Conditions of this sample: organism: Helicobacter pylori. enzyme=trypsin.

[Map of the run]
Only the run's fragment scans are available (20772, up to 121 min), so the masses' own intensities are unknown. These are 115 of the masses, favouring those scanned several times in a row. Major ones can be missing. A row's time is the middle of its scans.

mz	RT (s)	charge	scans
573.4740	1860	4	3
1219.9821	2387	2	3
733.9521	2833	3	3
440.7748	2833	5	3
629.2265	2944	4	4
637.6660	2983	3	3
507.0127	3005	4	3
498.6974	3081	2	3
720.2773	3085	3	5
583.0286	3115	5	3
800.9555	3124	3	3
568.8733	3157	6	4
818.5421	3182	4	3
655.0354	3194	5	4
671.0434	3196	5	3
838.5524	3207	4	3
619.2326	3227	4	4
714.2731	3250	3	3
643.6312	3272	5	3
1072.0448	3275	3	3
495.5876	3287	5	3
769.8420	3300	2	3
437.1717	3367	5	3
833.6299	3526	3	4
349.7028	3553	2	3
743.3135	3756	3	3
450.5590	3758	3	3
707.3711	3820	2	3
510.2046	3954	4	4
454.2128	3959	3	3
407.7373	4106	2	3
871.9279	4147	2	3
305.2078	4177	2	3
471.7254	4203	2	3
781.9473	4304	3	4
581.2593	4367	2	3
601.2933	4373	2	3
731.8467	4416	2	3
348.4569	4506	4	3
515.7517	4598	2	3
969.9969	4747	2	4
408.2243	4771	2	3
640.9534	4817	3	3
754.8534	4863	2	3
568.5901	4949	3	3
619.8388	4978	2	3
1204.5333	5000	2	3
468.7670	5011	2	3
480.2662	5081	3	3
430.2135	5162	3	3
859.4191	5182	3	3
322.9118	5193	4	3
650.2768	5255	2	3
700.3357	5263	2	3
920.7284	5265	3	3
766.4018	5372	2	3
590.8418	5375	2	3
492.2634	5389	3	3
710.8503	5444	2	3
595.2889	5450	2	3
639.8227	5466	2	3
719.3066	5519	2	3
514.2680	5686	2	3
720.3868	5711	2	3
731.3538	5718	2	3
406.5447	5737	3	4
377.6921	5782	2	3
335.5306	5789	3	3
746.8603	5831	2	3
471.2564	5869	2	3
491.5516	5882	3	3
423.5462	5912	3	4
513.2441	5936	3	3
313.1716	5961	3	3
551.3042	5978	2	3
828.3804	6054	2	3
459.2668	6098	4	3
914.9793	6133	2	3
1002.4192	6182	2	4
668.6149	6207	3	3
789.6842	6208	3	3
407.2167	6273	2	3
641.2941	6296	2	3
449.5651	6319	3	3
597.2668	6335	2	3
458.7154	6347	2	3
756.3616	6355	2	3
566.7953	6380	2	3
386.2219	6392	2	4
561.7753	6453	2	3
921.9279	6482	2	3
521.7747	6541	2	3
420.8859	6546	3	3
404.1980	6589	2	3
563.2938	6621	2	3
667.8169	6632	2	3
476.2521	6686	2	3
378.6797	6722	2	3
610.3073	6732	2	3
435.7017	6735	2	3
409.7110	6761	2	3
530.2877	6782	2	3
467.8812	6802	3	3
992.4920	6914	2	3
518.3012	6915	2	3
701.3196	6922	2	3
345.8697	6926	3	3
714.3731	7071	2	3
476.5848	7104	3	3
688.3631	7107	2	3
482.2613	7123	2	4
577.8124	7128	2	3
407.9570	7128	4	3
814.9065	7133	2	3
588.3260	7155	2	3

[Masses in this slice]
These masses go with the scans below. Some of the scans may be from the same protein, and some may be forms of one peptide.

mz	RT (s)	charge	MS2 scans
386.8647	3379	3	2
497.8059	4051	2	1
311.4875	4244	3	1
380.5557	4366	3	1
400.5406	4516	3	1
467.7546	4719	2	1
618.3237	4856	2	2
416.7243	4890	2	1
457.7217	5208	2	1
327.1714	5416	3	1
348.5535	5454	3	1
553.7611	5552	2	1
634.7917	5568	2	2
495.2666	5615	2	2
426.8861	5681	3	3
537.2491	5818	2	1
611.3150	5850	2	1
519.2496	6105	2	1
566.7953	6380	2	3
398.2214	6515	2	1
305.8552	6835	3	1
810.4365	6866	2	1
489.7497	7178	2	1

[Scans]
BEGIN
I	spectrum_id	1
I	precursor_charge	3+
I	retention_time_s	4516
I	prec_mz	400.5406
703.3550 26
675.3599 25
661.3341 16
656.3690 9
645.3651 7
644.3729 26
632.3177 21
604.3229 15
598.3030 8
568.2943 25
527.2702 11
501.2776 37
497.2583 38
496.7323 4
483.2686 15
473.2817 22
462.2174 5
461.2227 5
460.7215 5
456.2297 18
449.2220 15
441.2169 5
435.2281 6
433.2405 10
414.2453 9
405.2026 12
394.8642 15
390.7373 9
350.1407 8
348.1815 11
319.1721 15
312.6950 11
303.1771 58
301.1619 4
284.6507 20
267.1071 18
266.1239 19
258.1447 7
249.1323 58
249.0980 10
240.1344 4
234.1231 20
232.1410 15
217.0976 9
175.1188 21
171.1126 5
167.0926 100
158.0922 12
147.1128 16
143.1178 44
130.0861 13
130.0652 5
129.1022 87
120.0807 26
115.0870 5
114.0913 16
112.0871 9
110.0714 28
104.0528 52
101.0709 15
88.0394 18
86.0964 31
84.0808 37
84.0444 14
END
Ion assignments: y1 175.1188, y2 232.1410, y3 303.1771, y4 497.2583, y4++ 249.1323, y5 568.2943, y5++ 284.6507, b3 301.1619, b4 414.2453, b5 501.2776, b6 632.3177, b7 703.3550, b8++ 449.2220, y1-NH3 158.0922, b5-H2O 483.2686, a5 473.2817, a6 604.3229, a7 675.3599, precursor-NH3+++ 394.8642, int GSI-H2O 240.1344, int GSI 258.1447, int AH(cam) 266.1239, immonium L/I 86.0964, immonium M 104.0528, immonium H 110.0714, immonium R-NH3 112.0871
Peptide call: RGSISMAH(cam)AGR
Match confidence: 0.45
Could also be: RGSLSMAH(cam)AGR [0.45]
These differ only by I and L, which have the same mass.

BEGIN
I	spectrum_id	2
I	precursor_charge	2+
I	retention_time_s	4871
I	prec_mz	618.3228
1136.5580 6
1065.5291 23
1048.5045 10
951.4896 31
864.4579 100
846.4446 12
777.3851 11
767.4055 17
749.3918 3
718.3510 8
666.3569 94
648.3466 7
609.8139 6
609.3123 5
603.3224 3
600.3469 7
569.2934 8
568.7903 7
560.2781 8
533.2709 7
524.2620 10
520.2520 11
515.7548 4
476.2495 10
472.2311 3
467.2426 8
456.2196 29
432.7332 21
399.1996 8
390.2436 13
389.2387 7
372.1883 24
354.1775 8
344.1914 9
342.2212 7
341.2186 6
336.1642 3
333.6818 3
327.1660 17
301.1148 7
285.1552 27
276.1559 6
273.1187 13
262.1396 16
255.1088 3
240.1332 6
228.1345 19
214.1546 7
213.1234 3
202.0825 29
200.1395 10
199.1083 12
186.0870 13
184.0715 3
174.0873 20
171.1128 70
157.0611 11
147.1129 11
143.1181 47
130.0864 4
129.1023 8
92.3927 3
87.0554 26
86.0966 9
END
Ion assignments: y1 147.1129, y2 262.1396, y3 399.1996, y4 456.2196, y6 666.3569, y6++ 333.6818, y7 767.4055, y8 864.4579, y8++ 432.7332, y9 951.4896, y9++ 476.2495, y10 1065.5291, y10++ 533.2709, y11++ 568.7903, b2 171.1128, b3 285.1552, b4 372.1883, y1-H2O 129.1023, y1-NH3 130.0864, y6-H2O 648.3466, y7-H2O 749.3918, y8-H2O 846.4446, y9-H2O++ 467.2426, y10-NH3 1048.5045, y10-H2O++ 524.2620, y11-NH3++ 560.2781, b4-H2O 354.1775, a2 143.1181, a4 344.1914, precursor-H2O++ 609.3123, precursor-NH3++ 609.8139, int NS-CO 174.0873, int NS-H2O 184.0715, int AN 186.0870, int PT 199.1083, int NS 202.0825, int ANS-H2O 255.1088, int ANS 273.1187, int PIGHD 520.2520, int PTPIGH 603.3224, immonium L/I 86.0966, immonium N 87.0554, y11++ M+1 569.2934
Peptide call: VANSPTPIGHDK
Match confidence: 0.99
Could also be: none in contention

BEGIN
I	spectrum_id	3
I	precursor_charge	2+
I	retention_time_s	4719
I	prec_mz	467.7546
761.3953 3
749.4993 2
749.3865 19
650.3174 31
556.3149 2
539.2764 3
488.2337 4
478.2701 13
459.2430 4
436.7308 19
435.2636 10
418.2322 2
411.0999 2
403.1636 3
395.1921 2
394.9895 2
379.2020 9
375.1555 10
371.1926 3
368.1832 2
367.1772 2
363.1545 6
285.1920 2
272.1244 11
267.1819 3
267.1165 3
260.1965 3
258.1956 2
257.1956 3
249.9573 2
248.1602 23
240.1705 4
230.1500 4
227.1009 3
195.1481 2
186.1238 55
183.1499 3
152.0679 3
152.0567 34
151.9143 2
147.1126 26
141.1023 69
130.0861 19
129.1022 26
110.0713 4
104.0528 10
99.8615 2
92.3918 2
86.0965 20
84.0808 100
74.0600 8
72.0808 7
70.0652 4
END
Ion assignments: y1 147.1126, y2 248.1602, y3 379.2020, y4 478.2701, y6 650.3174, y7 749.3865, b1 186.1238, b2 285.1920, b5 556.3149, y1-H2O 129.1022, y1-NH3 130.0861, y2-H2O 230.1500, b2-H2O 267.1819, a2 257.1956, precursor-NH3++ 459.2430, int VGD 272.1244, int VGDV 371.1926, int GDVM 403.1636, immonium V 72.0808, immonium T 74.0600, immonium K-NH3 84.0808, immonium M 104.0528
Peptide call: (cam)-KVGDVMTK
Match confidence: 0.75
Could also be: K(cam)VGDVMTK [0.10]
Too few site-determining ions to place the modification firmly.

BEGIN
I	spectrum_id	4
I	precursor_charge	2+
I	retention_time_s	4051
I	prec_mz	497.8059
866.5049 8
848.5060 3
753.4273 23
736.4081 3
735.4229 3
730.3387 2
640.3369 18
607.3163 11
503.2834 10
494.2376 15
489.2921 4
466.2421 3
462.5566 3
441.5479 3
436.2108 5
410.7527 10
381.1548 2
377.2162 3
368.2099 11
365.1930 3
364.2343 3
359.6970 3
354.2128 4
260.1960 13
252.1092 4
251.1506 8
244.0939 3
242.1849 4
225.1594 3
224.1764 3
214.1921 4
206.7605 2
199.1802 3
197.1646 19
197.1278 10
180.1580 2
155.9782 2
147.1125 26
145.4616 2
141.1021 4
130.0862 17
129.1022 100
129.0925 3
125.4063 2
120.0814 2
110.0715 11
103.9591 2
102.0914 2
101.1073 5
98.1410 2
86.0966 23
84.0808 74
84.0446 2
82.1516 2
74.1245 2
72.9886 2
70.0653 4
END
Ion assignments: y1 147.1125, y2 260.1960, y4 503.2834, y5 640.3369, y6 753.4273, y6++ 377.2162, y7 866.5049, b2 242.1849, b6 735.4229, b6++ 368.2099, b7 848.5060, y1-H2O 129.1022, y1-NH3 130.0862, y6-NH3 736.4081, b2-H2O 224.1764, b2-NH3 225.1594, b6-NH3++ 359.6970, a1 101.1073, a2 214.1921, precursor-NH3++ 489.2921, int IIH 364.2343, int IHN 365.1930, int IHNE 494.2376, immonium E-H2O 84.0446, immonium K-NH3 84.0808, immonium L/I 86.0966, immonium H 110.0715
Peptide call: KIIHNEIK
Match confidence: 0.99
Could also be: none in contention

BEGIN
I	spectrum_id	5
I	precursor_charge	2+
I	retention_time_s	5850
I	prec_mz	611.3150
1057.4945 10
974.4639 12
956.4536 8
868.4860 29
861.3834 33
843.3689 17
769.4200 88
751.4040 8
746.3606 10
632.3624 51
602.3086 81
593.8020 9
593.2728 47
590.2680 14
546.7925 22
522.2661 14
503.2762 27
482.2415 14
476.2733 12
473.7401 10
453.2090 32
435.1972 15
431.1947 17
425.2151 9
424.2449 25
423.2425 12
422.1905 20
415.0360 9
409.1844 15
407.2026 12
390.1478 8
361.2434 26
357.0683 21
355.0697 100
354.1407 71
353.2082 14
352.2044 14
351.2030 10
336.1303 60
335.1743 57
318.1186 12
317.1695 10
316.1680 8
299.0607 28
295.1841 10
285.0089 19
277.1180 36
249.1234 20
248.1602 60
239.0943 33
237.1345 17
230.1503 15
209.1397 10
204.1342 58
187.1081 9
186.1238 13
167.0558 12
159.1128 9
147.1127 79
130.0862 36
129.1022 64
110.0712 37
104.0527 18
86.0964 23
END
Ion assignments: y1 147.1127, y2 248.1602, y3 361.2434, y4 476.2733, y6 632.3624, y7 769.4200, y8 868.4860, y9++ 503.2762, y10++ 546.7925, b3 354.1407, b4 453.2090, b5 590.2680, b7 746.3606, b8 861.3834, b8++ 431.1947, b9 974.4639, y1-H2O 129.1022, y1-NH3 130.0862, y2-H2O 230.1503, y7-H2O 751.4040, b3-H2O 336.1303, b4-H2O 435.1972, b8-H2O 843.3689, b8-H2O++ 422.1905, b9-H2O 956.4536, a4 425.2151, precursor-H2O++ 602.3086, int HV-CO 209.1397, int HV 237.1345, int HGVD 409.1844, immonium L/I 86.0964, immonium H 110.0712
Peptide call: ESHVHGVDITK
Match confidence: 0.99
Could also be: none in contention

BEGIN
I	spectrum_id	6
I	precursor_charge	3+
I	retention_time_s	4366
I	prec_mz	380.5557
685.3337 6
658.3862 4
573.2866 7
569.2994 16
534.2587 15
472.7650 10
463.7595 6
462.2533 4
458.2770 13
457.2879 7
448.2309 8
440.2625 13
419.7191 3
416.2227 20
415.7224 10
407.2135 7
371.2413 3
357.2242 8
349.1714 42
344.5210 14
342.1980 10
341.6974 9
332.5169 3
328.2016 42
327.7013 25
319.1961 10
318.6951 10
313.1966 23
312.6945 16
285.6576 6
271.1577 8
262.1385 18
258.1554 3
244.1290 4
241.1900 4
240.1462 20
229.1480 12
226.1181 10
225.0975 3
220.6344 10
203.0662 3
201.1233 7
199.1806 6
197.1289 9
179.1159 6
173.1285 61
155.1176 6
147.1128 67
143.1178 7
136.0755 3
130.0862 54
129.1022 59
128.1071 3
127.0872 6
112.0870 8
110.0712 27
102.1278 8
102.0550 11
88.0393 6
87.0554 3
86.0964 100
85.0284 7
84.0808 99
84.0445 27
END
Ion assignments: y1 147.1128, y5 569.2994, y6++ 341.6974, b3 371.2413, b4 458.2770, b6 658.3862, y1-H2O 129.1022, y1-NH3 130.0862, b2-NH3++ 127.0872, b4-H2O 440.2625, b4-H2O++ 220.6344, immonium K-NH3 84.0808, immonium L/I 86.0964, immonium H 110.0712, immonium R-NH3 112.0870
Peptide call: RITSISHPTK
Match confidence: 0.95
Could also be: none in contention

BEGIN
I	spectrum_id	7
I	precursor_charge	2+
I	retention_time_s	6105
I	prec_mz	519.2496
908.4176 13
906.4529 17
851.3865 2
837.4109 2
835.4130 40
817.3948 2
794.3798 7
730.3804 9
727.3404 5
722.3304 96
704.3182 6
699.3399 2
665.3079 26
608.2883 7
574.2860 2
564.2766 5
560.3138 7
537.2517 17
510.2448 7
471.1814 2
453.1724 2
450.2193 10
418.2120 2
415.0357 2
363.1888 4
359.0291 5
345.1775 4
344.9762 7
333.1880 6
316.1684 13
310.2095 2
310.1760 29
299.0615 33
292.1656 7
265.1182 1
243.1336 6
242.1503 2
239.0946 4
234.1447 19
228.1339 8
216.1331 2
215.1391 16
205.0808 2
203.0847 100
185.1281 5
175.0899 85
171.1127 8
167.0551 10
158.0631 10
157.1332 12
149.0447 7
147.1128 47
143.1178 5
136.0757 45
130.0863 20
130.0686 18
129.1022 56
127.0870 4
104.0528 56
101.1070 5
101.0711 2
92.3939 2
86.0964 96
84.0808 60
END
Ion assignments: y1 147.1128, y2 234.1447, y3 363.1888, y4 450.2193, y5 537.2517, y6 608.2883, y7 665.3079, y8 722.3304, y9 835.4130, y9++ 418.2120, y10 906.4529, b2 203.0847, b3 316.1684, y1-H2O 129.1022, y1-NH3 130.0863, y2-H2O 216.1331, y3-H2O 345.1775, y8-H2O 704.3182, a2 175.0899, precursor-H2O++ 510.2448, int LG-CO 143.1178, int AL-CO 157.1332, int LG 171.1127, int AL 185.1281, int LGG 228.1339, int ALG 242.1503, immonium K-NH3 84.0808, immonium L/I 86.0964, immonium K 101.1070, immonium M 104.0528
Peptide call: MALGGASSESK
Match confidence: 0.99
Could also be: none in contention

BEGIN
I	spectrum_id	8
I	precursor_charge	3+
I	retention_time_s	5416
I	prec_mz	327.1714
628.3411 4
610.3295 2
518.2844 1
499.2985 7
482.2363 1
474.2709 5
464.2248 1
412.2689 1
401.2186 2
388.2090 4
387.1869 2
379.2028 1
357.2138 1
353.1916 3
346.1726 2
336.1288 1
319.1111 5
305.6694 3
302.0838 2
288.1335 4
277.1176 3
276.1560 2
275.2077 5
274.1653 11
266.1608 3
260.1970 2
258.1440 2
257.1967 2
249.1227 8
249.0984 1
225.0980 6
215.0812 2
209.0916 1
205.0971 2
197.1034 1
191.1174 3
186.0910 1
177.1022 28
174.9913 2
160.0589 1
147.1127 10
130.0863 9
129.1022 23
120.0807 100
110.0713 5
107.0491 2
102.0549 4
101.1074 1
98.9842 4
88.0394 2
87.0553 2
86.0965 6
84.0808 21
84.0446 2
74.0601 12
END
Ion assignments: y1 147.1127, y1++ 74.0601, y2 275.2077, y3 412.2689, y4 499.2985, y5 628.3411, y6++ 388.2090, b2 205.0971, y1-H2O 129.1022, y1-NH3 130.0863, y2-H2O 257.1967, y5-H2O 610.3295, y5-H2O++ 305.6694, y6-H2O++ 379.2028, a2 177.1022, int SH-CO 197.1034, int SH 225.0980, int FE-CO 249.1227, int HK 266.1608, int FE 277.1176, int SHK 353.1916, int ESHK 482.2363, immonium E-H2O 84.0446, immonium K-NH3 84.0808, immonium K 101.1074, immonium E 102.0549, immonium H 110.0713, immonium F 120.0807
Peptide call: GFFESHKK
Match confidence: 0.99
Could also be: none in contention

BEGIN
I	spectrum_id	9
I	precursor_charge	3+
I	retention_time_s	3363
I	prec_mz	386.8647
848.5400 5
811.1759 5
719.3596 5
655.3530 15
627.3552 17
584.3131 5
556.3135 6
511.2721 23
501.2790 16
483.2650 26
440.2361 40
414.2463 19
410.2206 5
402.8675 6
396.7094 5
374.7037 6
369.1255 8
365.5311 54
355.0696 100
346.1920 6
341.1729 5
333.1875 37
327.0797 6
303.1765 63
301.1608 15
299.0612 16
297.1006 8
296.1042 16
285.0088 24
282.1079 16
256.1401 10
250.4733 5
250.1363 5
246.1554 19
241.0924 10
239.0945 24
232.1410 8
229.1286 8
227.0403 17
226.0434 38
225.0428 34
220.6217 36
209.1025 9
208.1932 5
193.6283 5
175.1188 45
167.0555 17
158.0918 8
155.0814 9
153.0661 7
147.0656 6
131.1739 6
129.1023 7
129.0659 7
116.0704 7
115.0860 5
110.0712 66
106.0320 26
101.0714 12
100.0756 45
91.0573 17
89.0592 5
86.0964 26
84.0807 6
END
Ion assignments: y1 175.1188, y2 232.1410, y3 303.1765, y4 440.2361, y4++ 220.6217, y5 511.2721, y5++ 256.1401, b3 301.1608, b4 414.2463, b5 501.2790, b7 719.3596, y1-NH3 158.0918, b5-H2O 483.2650, b6-CH4SO 584.3131, b7-CH4SO 655.3530, precursor-CH4SO+++ 365.5311, immonium L/I 86.0964, immonium H 110.0712
Peptide call: RGSISM(ox)AHAGR
Match confidence: 0.50
Could also be: RGSLSM(ox)AHAGR [0.50]
These differ only by I and L, which have the same mass.

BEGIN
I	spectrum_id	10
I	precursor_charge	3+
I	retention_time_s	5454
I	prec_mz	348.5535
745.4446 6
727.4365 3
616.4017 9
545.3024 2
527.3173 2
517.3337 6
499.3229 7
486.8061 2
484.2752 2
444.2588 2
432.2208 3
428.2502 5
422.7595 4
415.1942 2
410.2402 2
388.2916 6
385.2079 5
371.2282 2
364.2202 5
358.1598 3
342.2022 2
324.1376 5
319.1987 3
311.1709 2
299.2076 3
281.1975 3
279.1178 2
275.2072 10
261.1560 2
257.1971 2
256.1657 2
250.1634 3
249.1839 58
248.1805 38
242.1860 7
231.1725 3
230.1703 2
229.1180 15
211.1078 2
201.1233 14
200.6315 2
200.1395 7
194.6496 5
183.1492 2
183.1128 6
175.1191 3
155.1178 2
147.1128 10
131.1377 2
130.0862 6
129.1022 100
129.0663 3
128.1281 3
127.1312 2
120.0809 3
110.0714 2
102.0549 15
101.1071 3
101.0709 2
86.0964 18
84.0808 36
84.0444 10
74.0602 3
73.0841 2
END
Ion assignments: y1 147.1128, y1++ 74.0602, y2 275.2072, y3 388.2916, y3++ 194.6496, y4 517.3337, y5 616.4017, y6 745.4446, y7++ 422.7595, y8++ 486.8061, b2 200.1395, b3 299.2076, b4 428.2502, b5 527.3173, y1-H2O 129.1022, y1-NH3 130.0862, y2-H2O 257.1971, y4-H2O 499.3229, y4-H2O++ 250.1634, y6-H2O 727.4365, y6-H2O++ 364.2202, b2-NH3 183.1128, b3-H2O 281.1975, b4-H2O 410.2402, int VEL 342.2022, int EVE 358.1598, int ELK 371.2282, immonium E-H2O 84.0444, immonium K-NH3 84.0808, immonium L/I 86.0964, immonium K 101.1071, immonium E 102.0549
Peptide call: AKVEVELKK
Match confidence: 0.99
Could also be: none in contention

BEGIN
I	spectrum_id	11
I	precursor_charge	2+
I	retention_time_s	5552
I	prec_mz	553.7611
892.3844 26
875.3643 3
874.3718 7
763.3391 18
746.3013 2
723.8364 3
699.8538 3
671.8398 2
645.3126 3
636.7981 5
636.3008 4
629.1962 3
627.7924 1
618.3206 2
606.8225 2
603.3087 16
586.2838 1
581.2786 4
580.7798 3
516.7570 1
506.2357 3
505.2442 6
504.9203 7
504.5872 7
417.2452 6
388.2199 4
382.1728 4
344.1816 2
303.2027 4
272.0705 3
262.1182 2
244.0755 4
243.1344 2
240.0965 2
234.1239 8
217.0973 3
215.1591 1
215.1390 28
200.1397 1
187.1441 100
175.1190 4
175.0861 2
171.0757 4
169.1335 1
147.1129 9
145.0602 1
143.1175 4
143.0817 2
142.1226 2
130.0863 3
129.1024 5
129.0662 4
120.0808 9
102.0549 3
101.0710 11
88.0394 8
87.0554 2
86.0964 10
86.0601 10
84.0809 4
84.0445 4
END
Ion assignments: y1 147.1129, y3 303.2027, y4 417.2452, y6 603.3087, y7 763.3391, y7++ 382.1728, y8 892.3844, b2 215.1390, b3 344.1816, y1-H2O 129.1024, y1-NH3 130.0863, y6-NH3 586.2838, y8-H2O 874.3718, y8-NH3 875.3643, a2 187.1441, int LE 243.1344, immonium E-H2O 84.0445, immonium K-NH3 84.0809, immonium L/I 86.0964, immonium N 87.0554, immonium E 102.0549
Peptide call: TLEC(cam)GENGVK
Match confidence: 0.99
Could also be: none in contention

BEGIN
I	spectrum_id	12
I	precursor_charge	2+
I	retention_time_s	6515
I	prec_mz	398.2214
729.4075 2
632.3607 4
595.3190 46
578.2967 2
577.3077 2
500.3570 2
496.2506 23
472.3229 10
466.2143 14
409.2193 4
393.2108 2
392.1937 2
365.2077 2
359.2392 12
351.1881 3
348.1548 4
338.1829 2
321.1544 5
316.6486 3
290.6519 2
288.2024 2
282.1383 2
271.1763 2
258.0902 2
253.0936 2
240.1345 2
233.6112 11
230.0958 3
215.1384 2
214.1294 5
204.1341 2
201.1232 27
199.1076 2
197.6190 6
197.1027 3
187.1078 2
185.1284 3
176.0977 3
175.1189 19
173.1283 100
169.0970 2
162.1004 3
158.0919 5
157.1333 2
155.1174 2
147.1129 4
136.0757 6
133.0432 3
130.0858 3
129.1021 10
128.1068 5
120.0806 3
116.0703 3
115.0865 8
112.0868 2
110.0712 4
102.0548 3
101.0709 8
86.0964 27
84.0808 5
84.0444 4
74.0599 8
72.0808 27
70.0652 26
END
Ion assignments: y1 175.1189, y2 338.1829, y3 409.2193, y4 496.2506, y5 595.3190, b2 201.1232, y1-NH3 158.0919, y2-NH3 321.1544, y3-NH3 392.1937, y5-H2O 577.3077, y5-NH3 578.2967, a1 74.0599, a2 173.1283, int VS-H2O 169.0970, int VS 187.1078, immonium V 72.0808, immonium R-NH3 112.0868, immonium Y 136.0757
Peptide call: TVVSAYR
Match confidence: 0.99
Could also be: none in contention

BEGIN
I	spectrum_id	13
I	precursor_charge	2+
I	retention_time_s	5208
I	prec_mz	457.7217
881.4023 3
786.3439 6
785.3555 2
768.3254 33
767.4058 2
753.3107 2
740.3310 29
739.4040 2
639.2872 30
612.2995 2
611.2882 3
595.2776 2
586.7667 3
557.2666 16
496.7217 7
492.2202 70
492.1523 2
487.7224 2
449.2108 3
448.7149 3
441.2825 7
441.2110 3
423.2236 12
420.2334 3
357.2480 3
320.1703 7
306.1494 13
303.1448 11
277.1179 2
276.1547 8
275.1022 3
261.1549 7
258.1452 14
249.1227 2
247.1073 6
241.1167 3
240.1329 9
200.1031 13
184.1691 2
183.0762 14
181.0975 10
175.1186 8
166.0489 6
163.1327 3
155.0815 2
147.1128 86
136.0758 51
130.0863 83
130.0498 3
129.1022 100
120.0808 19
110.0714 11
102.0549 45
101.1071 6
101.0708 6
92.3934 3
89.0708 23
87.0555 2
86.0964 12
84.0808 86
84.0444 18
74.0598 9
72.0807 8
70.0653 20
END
Ion assignments: y1 147.1128, y2 276.1547, y3 423.2236, y5 595.2776, b2 320.1703, b4 492.2202, b5 639.2872, b6 768.3254, y1-H2O 129.1022, y1-NH3 130.0863, y2-H2O 258.1452, b2-NH3 303.1448, a5 611.2882, a6 740.3310, precursor-H2O++ 448.7149, precursor-NH3++ 449.2108, int FE-CO 249.1227, int FE 277.1179, immonium E-H2O 84.0444, immonium K-NH3 84.0808, immonium K 101.1071, immonium E 102.0549, immonium F 120.0808, immonium Y 136.0758
Peptide call: YRGDFEK
Match confidence: 0.95
Could also be: none in contention

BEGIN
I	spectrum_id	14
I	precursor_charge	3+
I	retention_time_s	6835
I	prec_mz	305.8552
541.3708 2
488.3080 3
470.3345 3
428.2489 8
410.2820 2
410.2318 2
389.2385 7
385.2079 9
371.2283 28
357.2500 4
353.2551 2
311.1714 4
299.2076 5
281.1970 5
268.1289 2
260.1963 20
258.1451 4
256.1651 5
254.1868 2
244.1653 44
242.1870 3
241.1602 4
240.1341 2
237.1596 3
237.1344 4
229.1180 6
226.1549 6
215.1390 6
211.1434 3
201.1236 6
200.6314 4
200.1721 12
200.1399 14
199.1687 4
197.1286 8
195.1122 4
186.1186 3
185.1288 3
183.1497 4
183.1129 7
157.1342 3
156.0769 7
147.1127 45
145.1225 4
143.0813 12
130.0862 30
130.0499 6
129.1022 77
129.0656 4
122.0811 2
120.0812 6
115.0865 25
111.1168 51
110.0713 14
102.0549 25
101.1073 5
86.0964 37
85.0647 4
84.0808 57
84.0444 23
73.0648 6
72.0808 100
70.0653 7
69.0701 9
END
Against scan 10, this peptide measures about 128.09 Da lighter. The peaks in common include scan 10's b2, b3, b4 and y1. Moved by the same mass: scan 10's y3 to 260.1963 (y2 here), y4 to 389.2385 (y3 here), y5 to 488.3080 (y4 here).
Ion assignments: y1 147.1127, y2 260.1963, y3 389.2385, y4 488.3080, b2 200.1399, b3 299.2076, b4 428.2489, y1-H2O 129.1022, y1-NH3 130.0862, y2-H2O 242.1870, y3-H2O 371.2283, y3-H2O++ 186.1186, b2-NH3 183.1129, b3-H2O 281.1970, immonium V 72.0808, immonium E-H2O 84.0444, immonium K-NH3 84.0808, immonium L/I 86.0964, immonium K 101.1073, immonium E 102.0549
Peptide call: AKVEVELK
Match confidence: 0.99
Could also be: none in contention

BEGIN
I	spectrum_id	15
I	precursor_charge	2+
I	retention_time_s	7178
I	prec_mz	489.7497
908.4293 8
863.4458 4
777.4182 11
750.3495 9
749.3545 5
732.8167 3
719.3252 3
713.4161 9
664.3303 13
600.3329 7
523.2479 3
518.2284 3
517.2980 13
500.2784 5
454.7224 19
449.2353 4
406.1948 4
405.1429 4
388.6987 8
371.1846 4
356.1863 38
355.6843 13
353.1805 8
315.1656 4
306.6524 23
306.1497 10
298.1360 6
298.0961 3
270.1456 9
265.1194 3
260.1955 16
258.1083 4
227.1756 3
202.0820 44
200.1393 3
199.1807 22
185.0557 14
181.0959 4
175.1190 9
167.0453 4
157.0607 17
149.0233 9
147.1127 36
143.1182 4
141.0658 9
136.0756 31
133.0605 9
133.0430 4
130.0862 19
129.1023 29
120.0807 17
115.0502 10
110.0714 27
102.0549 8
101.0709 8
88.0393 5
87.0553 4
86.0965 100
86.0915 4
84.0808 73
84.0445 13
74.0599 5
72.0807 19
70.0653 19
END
Ion assignments: y1 147.1127, y2 260.1955, y4 517.2980, y5 664.3303, y6 777.4182, b2 202.0820, b3 315.1656, y1-H2O 129.1023, y1-NH3 130.0862, y5-CH4SO 600.3329, y6-CH4SO 713.4161, b2-NH3 185.0557, b3-NH3 298.1360, int M(ox)QE 405.1429, int LM(ox)QE 518.2284, immonium E-H2O 84.0445, immonium K-NH3 84.0808, immonium L/I 86.0965, immonium N 87.0553, immonium Q 101.0709, immonium E 102.0549
Peptide call: SNLM(ox)QEIK
Match confidence: 0.99
Could also be: none in contention

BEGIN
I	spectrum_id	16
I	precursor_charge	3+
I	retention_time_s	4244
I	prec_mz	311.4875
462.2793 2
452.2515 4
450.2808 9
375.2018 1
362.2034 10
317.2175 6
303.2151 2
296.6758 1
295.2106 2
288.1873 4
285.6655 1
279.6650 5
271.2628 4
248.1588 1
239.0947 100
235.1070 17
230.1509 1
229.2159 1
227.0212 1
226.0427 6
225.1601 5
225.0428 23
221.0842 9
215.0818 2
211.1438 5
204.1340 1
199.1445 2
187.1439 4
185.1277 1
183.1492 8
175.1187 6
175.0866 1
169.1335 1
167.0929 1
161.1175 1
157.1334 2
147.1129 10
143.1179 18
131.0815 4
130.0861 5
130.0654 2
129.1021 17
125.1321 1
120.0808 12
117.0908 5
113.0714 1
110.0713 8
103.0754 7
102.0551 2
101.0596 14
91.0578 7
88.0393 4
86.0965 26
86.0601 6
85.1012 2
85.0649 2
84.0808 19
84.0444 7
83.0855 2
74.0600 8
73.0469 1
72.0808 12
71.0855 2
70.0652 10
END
Ion assignments: no ion series assigned
Peptide call: no peptide assigned

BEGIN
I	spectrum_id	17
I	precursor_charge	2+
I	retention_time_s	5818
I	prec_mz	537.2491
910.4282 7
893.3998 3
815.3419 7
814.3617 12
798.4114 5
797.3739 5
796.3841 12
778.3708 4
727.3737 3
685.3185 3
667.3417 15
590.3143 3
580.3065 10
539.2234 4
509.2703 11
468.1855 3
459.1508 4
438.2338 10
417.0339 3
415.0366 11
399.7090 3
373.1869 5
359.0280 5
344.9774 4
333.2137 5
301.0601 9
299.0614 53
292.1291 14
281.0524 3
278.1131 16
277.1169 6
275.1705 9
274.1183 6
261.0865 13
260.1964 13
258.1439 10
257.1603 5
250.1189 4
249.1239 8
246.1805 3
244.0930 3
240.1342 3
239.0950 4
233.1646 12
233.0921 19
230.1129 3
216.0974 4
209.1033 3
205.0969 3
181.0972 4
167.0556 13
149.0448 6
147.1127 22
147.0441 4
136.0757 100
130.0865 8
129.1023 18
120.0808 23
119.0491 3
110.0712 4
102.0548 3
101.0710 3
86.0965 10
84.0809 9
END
Ion assignments: y1 147.1127, y2 275.1705, y3 438.2338, y4 509.2703, y5 580.3065, y6 667.3417, y7 796.3841, y8 910.4282, b2 278.1131, y1-H2O 129.1023, y1-NH3 130.0865, y2-H2O 257.1603, y2-NH3 258.1439, y7-H2O 778.3708, y8-NH3 893.3998, b2-NH3 261.0865, a2 250.1189, int NE-CO 216.0974, int SAA 230.1129, int NE 244.0930, int YQ 292.1291, immonium K-NH3 84.0809, immonium Q 101.0710, immonium E 102.0548, immonium Y 136.0757
Peptide call: YNESAAYQK
Match confidence: 0.99
Could also be: none in contention

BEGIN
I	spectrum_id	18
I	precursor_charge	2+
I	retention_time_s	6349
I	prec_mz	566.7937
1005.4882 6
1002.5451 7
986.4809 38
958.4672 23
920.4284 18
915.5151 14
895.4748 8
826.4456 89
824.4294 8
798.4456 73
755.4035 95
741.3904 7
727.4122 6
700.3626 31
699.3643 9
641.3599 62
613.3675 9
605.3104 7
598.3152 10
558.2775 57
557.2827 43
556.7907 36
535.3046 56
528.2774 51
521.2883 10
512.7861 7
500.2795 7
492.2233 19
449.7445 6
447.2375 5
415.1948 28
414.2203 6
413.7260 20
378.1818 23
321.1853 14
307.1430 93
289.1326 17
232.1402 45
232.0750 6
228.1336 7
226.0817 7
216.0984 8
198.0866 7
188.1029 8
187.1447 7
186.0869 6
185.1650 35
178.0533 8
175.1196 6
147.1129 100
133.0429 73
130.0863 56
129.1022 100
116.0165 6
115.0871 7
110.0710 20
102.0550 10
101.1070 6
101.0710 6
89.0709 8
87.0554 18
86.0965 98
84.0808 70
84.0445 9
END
Ion assignments: y1 147.1129, y2 307.1430, y3 378.1818, y4 492.2233, y5 605.3104, b3 415.1948, b4 528.2774, b5 641.3599, b5++ 321.1853, b6 755.4035, b7 826.4456, b7++ 413.7260, b8 986.4809, y1-H2O 129.1022, y1-NH3 130.0863, y2-H2O 289.1326, y8-H2O 958.4672, a5 613.3675, a6 727.4122, a7 798.4456, precursor-NH3++ 558.2775, int NA 186.0869, int LN 228.1336, int AC(cam) 232.0750, immonium E-H2O 84.0445, immonium K-NH3 84.0808, immonium L/I 86.0965, immonium N 87.0554, immonium K 101.1070, immonium E 102.0550, immonium C(cam) 133.0429
Peptide call: REEILNAC(cam)K
Match confidence: 0.99
Could also be: none in contention

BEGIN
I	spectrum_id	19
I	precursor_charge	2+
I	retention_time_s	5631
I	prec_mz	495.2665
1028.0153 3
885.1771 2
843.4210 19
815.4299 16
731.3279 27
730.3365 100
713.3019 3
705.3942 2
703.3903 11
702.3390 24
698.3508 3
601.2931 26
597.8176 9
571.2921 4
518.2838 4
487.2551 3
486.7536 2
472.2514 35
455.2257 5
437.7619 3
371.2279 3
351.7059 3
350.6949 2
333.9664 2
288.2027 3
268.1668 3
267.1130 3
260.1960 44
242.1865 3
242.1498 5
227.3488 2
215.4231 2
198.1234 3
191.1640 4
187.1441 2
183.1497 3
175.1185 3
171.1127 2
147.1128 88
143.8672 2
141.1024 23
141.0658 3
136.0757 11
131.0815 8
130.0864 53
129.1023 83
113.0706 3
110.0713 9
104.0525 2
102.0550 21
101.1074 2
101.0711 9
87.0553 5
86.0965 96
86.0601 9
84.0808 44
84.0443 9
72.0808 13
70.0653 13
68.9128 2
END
Ion assignments: y1 147.1128, y2 260.1960, y4 518.2838, b4 472.2514, b5 601.2931, b6 730.3365, b7 843.4210, y1-H2O 129.1023, y1-NH3 130.0864, y2-H2O 242.1865, y3-H2O 371.2279, b4-NH3 455.2257, a6 702.3390, a7 815.4299, precursor-NH3++ 486.7536, immonium E-H2O 84.0443, immonium K-NH3 84.0808, immonium L/I 86.0965, immonium K 101.1074, immonium E 102.0550, precursor-NH3++ M+1 487.2551
Peptide call: RLSDEEIK
Match confidence: 0.65
Could also be: none of these [0.35]

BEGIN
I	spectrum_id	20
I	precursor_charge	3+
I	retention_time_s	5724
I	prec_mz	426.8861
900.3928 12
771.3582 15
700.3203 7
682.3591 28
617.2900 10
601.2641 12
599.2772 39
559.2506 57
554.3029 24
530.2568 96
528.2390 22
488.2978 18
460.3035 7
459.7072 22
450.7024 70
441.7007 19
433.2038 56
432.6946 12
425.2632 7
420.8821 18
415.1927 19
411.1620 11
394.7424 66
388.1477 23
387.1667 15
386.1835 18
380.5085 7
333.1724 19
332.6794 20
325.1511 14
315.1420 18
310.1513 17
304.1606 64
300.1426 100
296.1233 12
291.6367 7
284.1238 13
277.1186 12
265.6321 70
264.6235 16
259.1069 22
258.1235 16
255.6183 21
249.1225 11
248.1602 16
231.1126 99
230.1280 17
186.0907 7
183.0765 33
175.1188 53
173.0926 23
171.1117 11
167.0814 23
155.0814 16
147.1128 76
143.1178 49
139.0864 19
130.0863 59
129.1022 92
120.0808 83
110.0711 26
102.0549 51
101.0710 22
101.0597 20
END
Ion assignments: y1 147.1128, y2 248.1602, b3 411.1620, b4++ 255.6183, b8++ 459.7072, y1-H2O 129.1022, y1-NH3 130.0863, y4-NH3++ 230.1280, b5-H2O++ 315.1420, b8-H2O 900.3928, b8-H2O++ 450.7024, a1 102.0549, precursor-H2O+++ 420.8821, immonium H 110.0711
Peptide call: ESH(cam)VHGVDITK
Match confidence: 0.45
Could also be: ESHVH(cam)GVDITK [0.05]; E(cam)SHVHGVDITK [0.05]; (cam)-ESHVHGVDITK [0.05]; none of these [0.40]
Too few site-determining ions to place the modification firmly.

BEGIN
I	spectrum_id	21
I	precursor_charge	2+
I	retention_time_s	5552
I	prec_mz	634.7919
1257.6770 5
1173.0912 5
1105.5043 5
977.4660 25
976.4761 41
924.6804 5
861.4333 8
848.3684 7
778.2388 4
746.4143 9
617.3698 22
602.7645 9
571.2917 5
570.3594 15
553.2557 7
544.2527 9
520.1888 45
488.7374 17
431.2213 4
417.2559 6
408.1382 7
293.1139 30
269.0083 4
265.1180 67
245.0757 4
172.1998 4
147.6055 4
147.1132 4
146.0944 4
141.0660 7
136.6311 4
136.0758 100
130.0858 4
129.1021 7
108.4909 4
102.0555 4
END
Ion assignments: y1 147.1132, y3 417.2559, y5 617.3698, y6 746.4143, y7 861.4333, y7++ 431.2213, y8 976.4761, y8++ 488.7374, y9 1105.5043, y9++ 553.2557, b2 293.1139, b3 408.1382, y1-H2O 129.1021, y1-NH3 130.0858, y9-H2O++ 544.2527, a2 265.1180, int ED 245.0757, immonium E 102.0555, immonium Y 136.0758
Peptide call: YEDDESLNRK
Match confidence: 0.99
Could also be: none in contention

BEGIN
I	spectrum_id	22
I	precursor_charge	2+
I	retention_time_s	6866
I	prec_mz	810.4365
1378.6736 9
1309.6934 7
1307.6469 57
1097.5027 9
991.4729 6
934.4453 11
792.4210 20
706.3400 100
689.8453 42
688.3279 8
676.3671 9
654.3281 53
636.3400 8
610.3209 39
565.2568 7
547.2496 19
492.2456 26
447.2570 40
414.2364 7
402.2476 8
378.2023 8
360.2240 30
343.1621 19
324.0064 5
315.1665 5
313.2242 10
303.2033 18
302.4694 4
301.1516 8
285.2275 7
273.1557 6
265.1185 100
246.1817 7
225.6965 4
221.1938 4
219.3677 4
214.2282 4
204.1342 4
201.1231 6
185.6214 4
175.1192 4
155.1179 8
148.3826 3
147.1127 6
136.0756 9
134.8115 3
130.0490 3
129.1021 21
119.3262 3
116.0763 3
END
Ion assignments: y1 175.1192, y3 402.2476, y5 676.3671, y7 934.4453, y8 1097.5027, y10 1307.6469, y10++ 654.3281, y11 1378.6736, y11++ 689.8453, b3 313.2242, a3 285.2275, immonium Y 136.0756
Peptide call: KIAPLYEEHHQVR
Match confidence: 0.99
Could also be: none in contention

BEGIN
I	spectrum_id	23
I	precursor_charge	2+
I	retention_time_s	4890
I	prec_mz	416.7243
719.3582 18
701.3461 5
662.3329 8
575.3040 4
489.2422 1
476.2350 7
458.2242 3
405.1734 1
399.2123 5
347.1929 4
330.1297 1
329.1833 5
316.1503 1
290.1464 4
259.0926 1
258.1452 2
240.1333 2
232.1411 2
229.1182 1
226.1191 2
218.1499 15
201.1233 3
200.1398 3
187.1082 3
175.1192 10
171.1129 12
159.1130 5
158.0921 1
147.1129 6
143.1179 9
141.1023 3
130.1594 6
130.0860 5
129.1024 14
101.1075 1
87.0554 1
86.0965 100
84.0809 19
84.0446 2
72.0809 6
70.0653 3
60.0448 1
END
Ion assignments: y1 147.1129, y2 218.1499, y3 347.1929, y4 476.2350, y5 575.3040, y6 662.3329, y7 719.3582, b2 171.1129, b3 258.1452, y1-H2O 129.1024, y1-NH3 130.0860, y2-H2O 200.1398, y2-NH3 201.1233, y3-H2O 329.1833, y4-H2O 458.2242, y7-H2O 701.3461, b3-H2O 240.1333, a2 143.1179, int SV-CO 159.1130, int SV 187.1082, int VE 229.1182, int EE 259.0926, int SVE 316.1503, int EEA 330.1297, immonium S 60.0448, immonium V 72.0809, immonium E-H2O 84.0446, immonium K-NH3 84.0809, immonium L/I 86.0965, immonium K 101.1075
Peptide call: LGSVEEAK
Match confidence: 0.99
Could also be: none in contention

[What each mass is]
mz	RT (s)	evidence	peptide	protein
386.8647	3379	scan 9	RGSISM(ox)AHAGR (I or L uncertain)	ppiA
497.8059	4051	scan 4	KIIHNEIK	Chaperone protein ClpB (A0A1Q9JAK5)
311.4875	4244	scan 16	unlabelled	-
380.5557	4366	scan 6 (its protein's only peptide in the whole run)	RITSISHPTK	lpxK (rests on one peptide)
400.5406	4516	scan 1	RGSISMAH(cam)AGR (I or L uncertain)	ppiA
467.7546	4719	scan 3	(cam)-KVGDVMTK (site uncertain)	guaB
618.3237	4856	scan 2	VANSPTPIGHDK	DUF342 domain-containing protein (A0AAD1DD25)
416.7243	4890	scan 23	LGSVEEAK	ccoO
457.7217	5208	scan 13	YRGDFEK	Chaperone protein ClpB (A0A1Q9JAK5)
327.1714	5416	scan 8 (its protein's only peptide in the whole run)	GFFESHKK	YhcH/YjgK/YiaL family protein (A0AAW9KQ81) (rests on one peptide)
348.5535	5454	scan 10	AKVEVELKK	DUF262 domain-containing protein (A0A7K1NZW1)
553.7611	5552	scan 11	TLEC(cam)GENGVK	dapE
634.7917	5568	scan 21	YEDDESLNRK	msrAB
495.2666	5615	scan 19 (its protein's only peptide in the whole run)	RLSDEEIK (uncertain)	DUF2147 domain-containing protein (A0A7K1NYW3), if the peptide is right (rests on one peptide)
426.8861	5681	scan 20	ESH(cam)VHGVDITK (only a guess)	guaB, if the peptide is right
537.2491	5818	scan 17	YNESAAYQK	HP_1488 (or a close relative)
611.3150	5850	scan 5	ESHVHGVDITK	guaB
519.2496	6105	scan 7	MALGGASSESK	HP_1488 (or a close relative)
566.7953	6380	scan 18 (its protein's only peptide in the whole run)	REEILNAC(cam)K	site-specific DNA-methyltransferase (adenine-specific) (A0AAW8XEM9) (rests on one peptide)
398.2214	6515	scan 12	TVVSAYR	Sodium:calcium antiporter (A0AAE5NZ27)
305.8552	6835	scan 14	AKVEVELK	DUF262 domain-containing protein (A0A7K1NZW1)
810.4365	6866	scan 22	KIAPLYEEHHQVR	Chaperone protein ClpB (A0A1Q9JAK5)
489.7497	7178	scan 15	SNLM(ox)QEIK	DUF262 domain-containing protein (A0A7K1NZW1)

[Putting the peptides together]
- Scans 3 and 5: 2 peptides of Inosine-5'-monophosphate dehydrogenase (guaB, P56088). These scans cover residues 147-154 and 464-474 of its 481 residues. Scan 20 may belong here too.
- Scans 4, 13 and 22: 3 peptides of Chaperone protein ClpB (BIZ48_02615, A0A1Q9JAK5). These scans cover residues 249-255, 350-362 and 691-698 of its 741 residues.
- Scans 7 and 17: 2 peptides of 36 kDa antigen (HP_1488, P94851). These scans cover residues 162-170 and 173-183 of its 329 residues. Each could also come from a close relative.
- Scans 10, 14 and 15: 3 peptides of DUF262 domain-containing protein (F7218_03275, A0A7K1NZW1). These scans cover residues 3-11 and 233-240 of its 581 residues.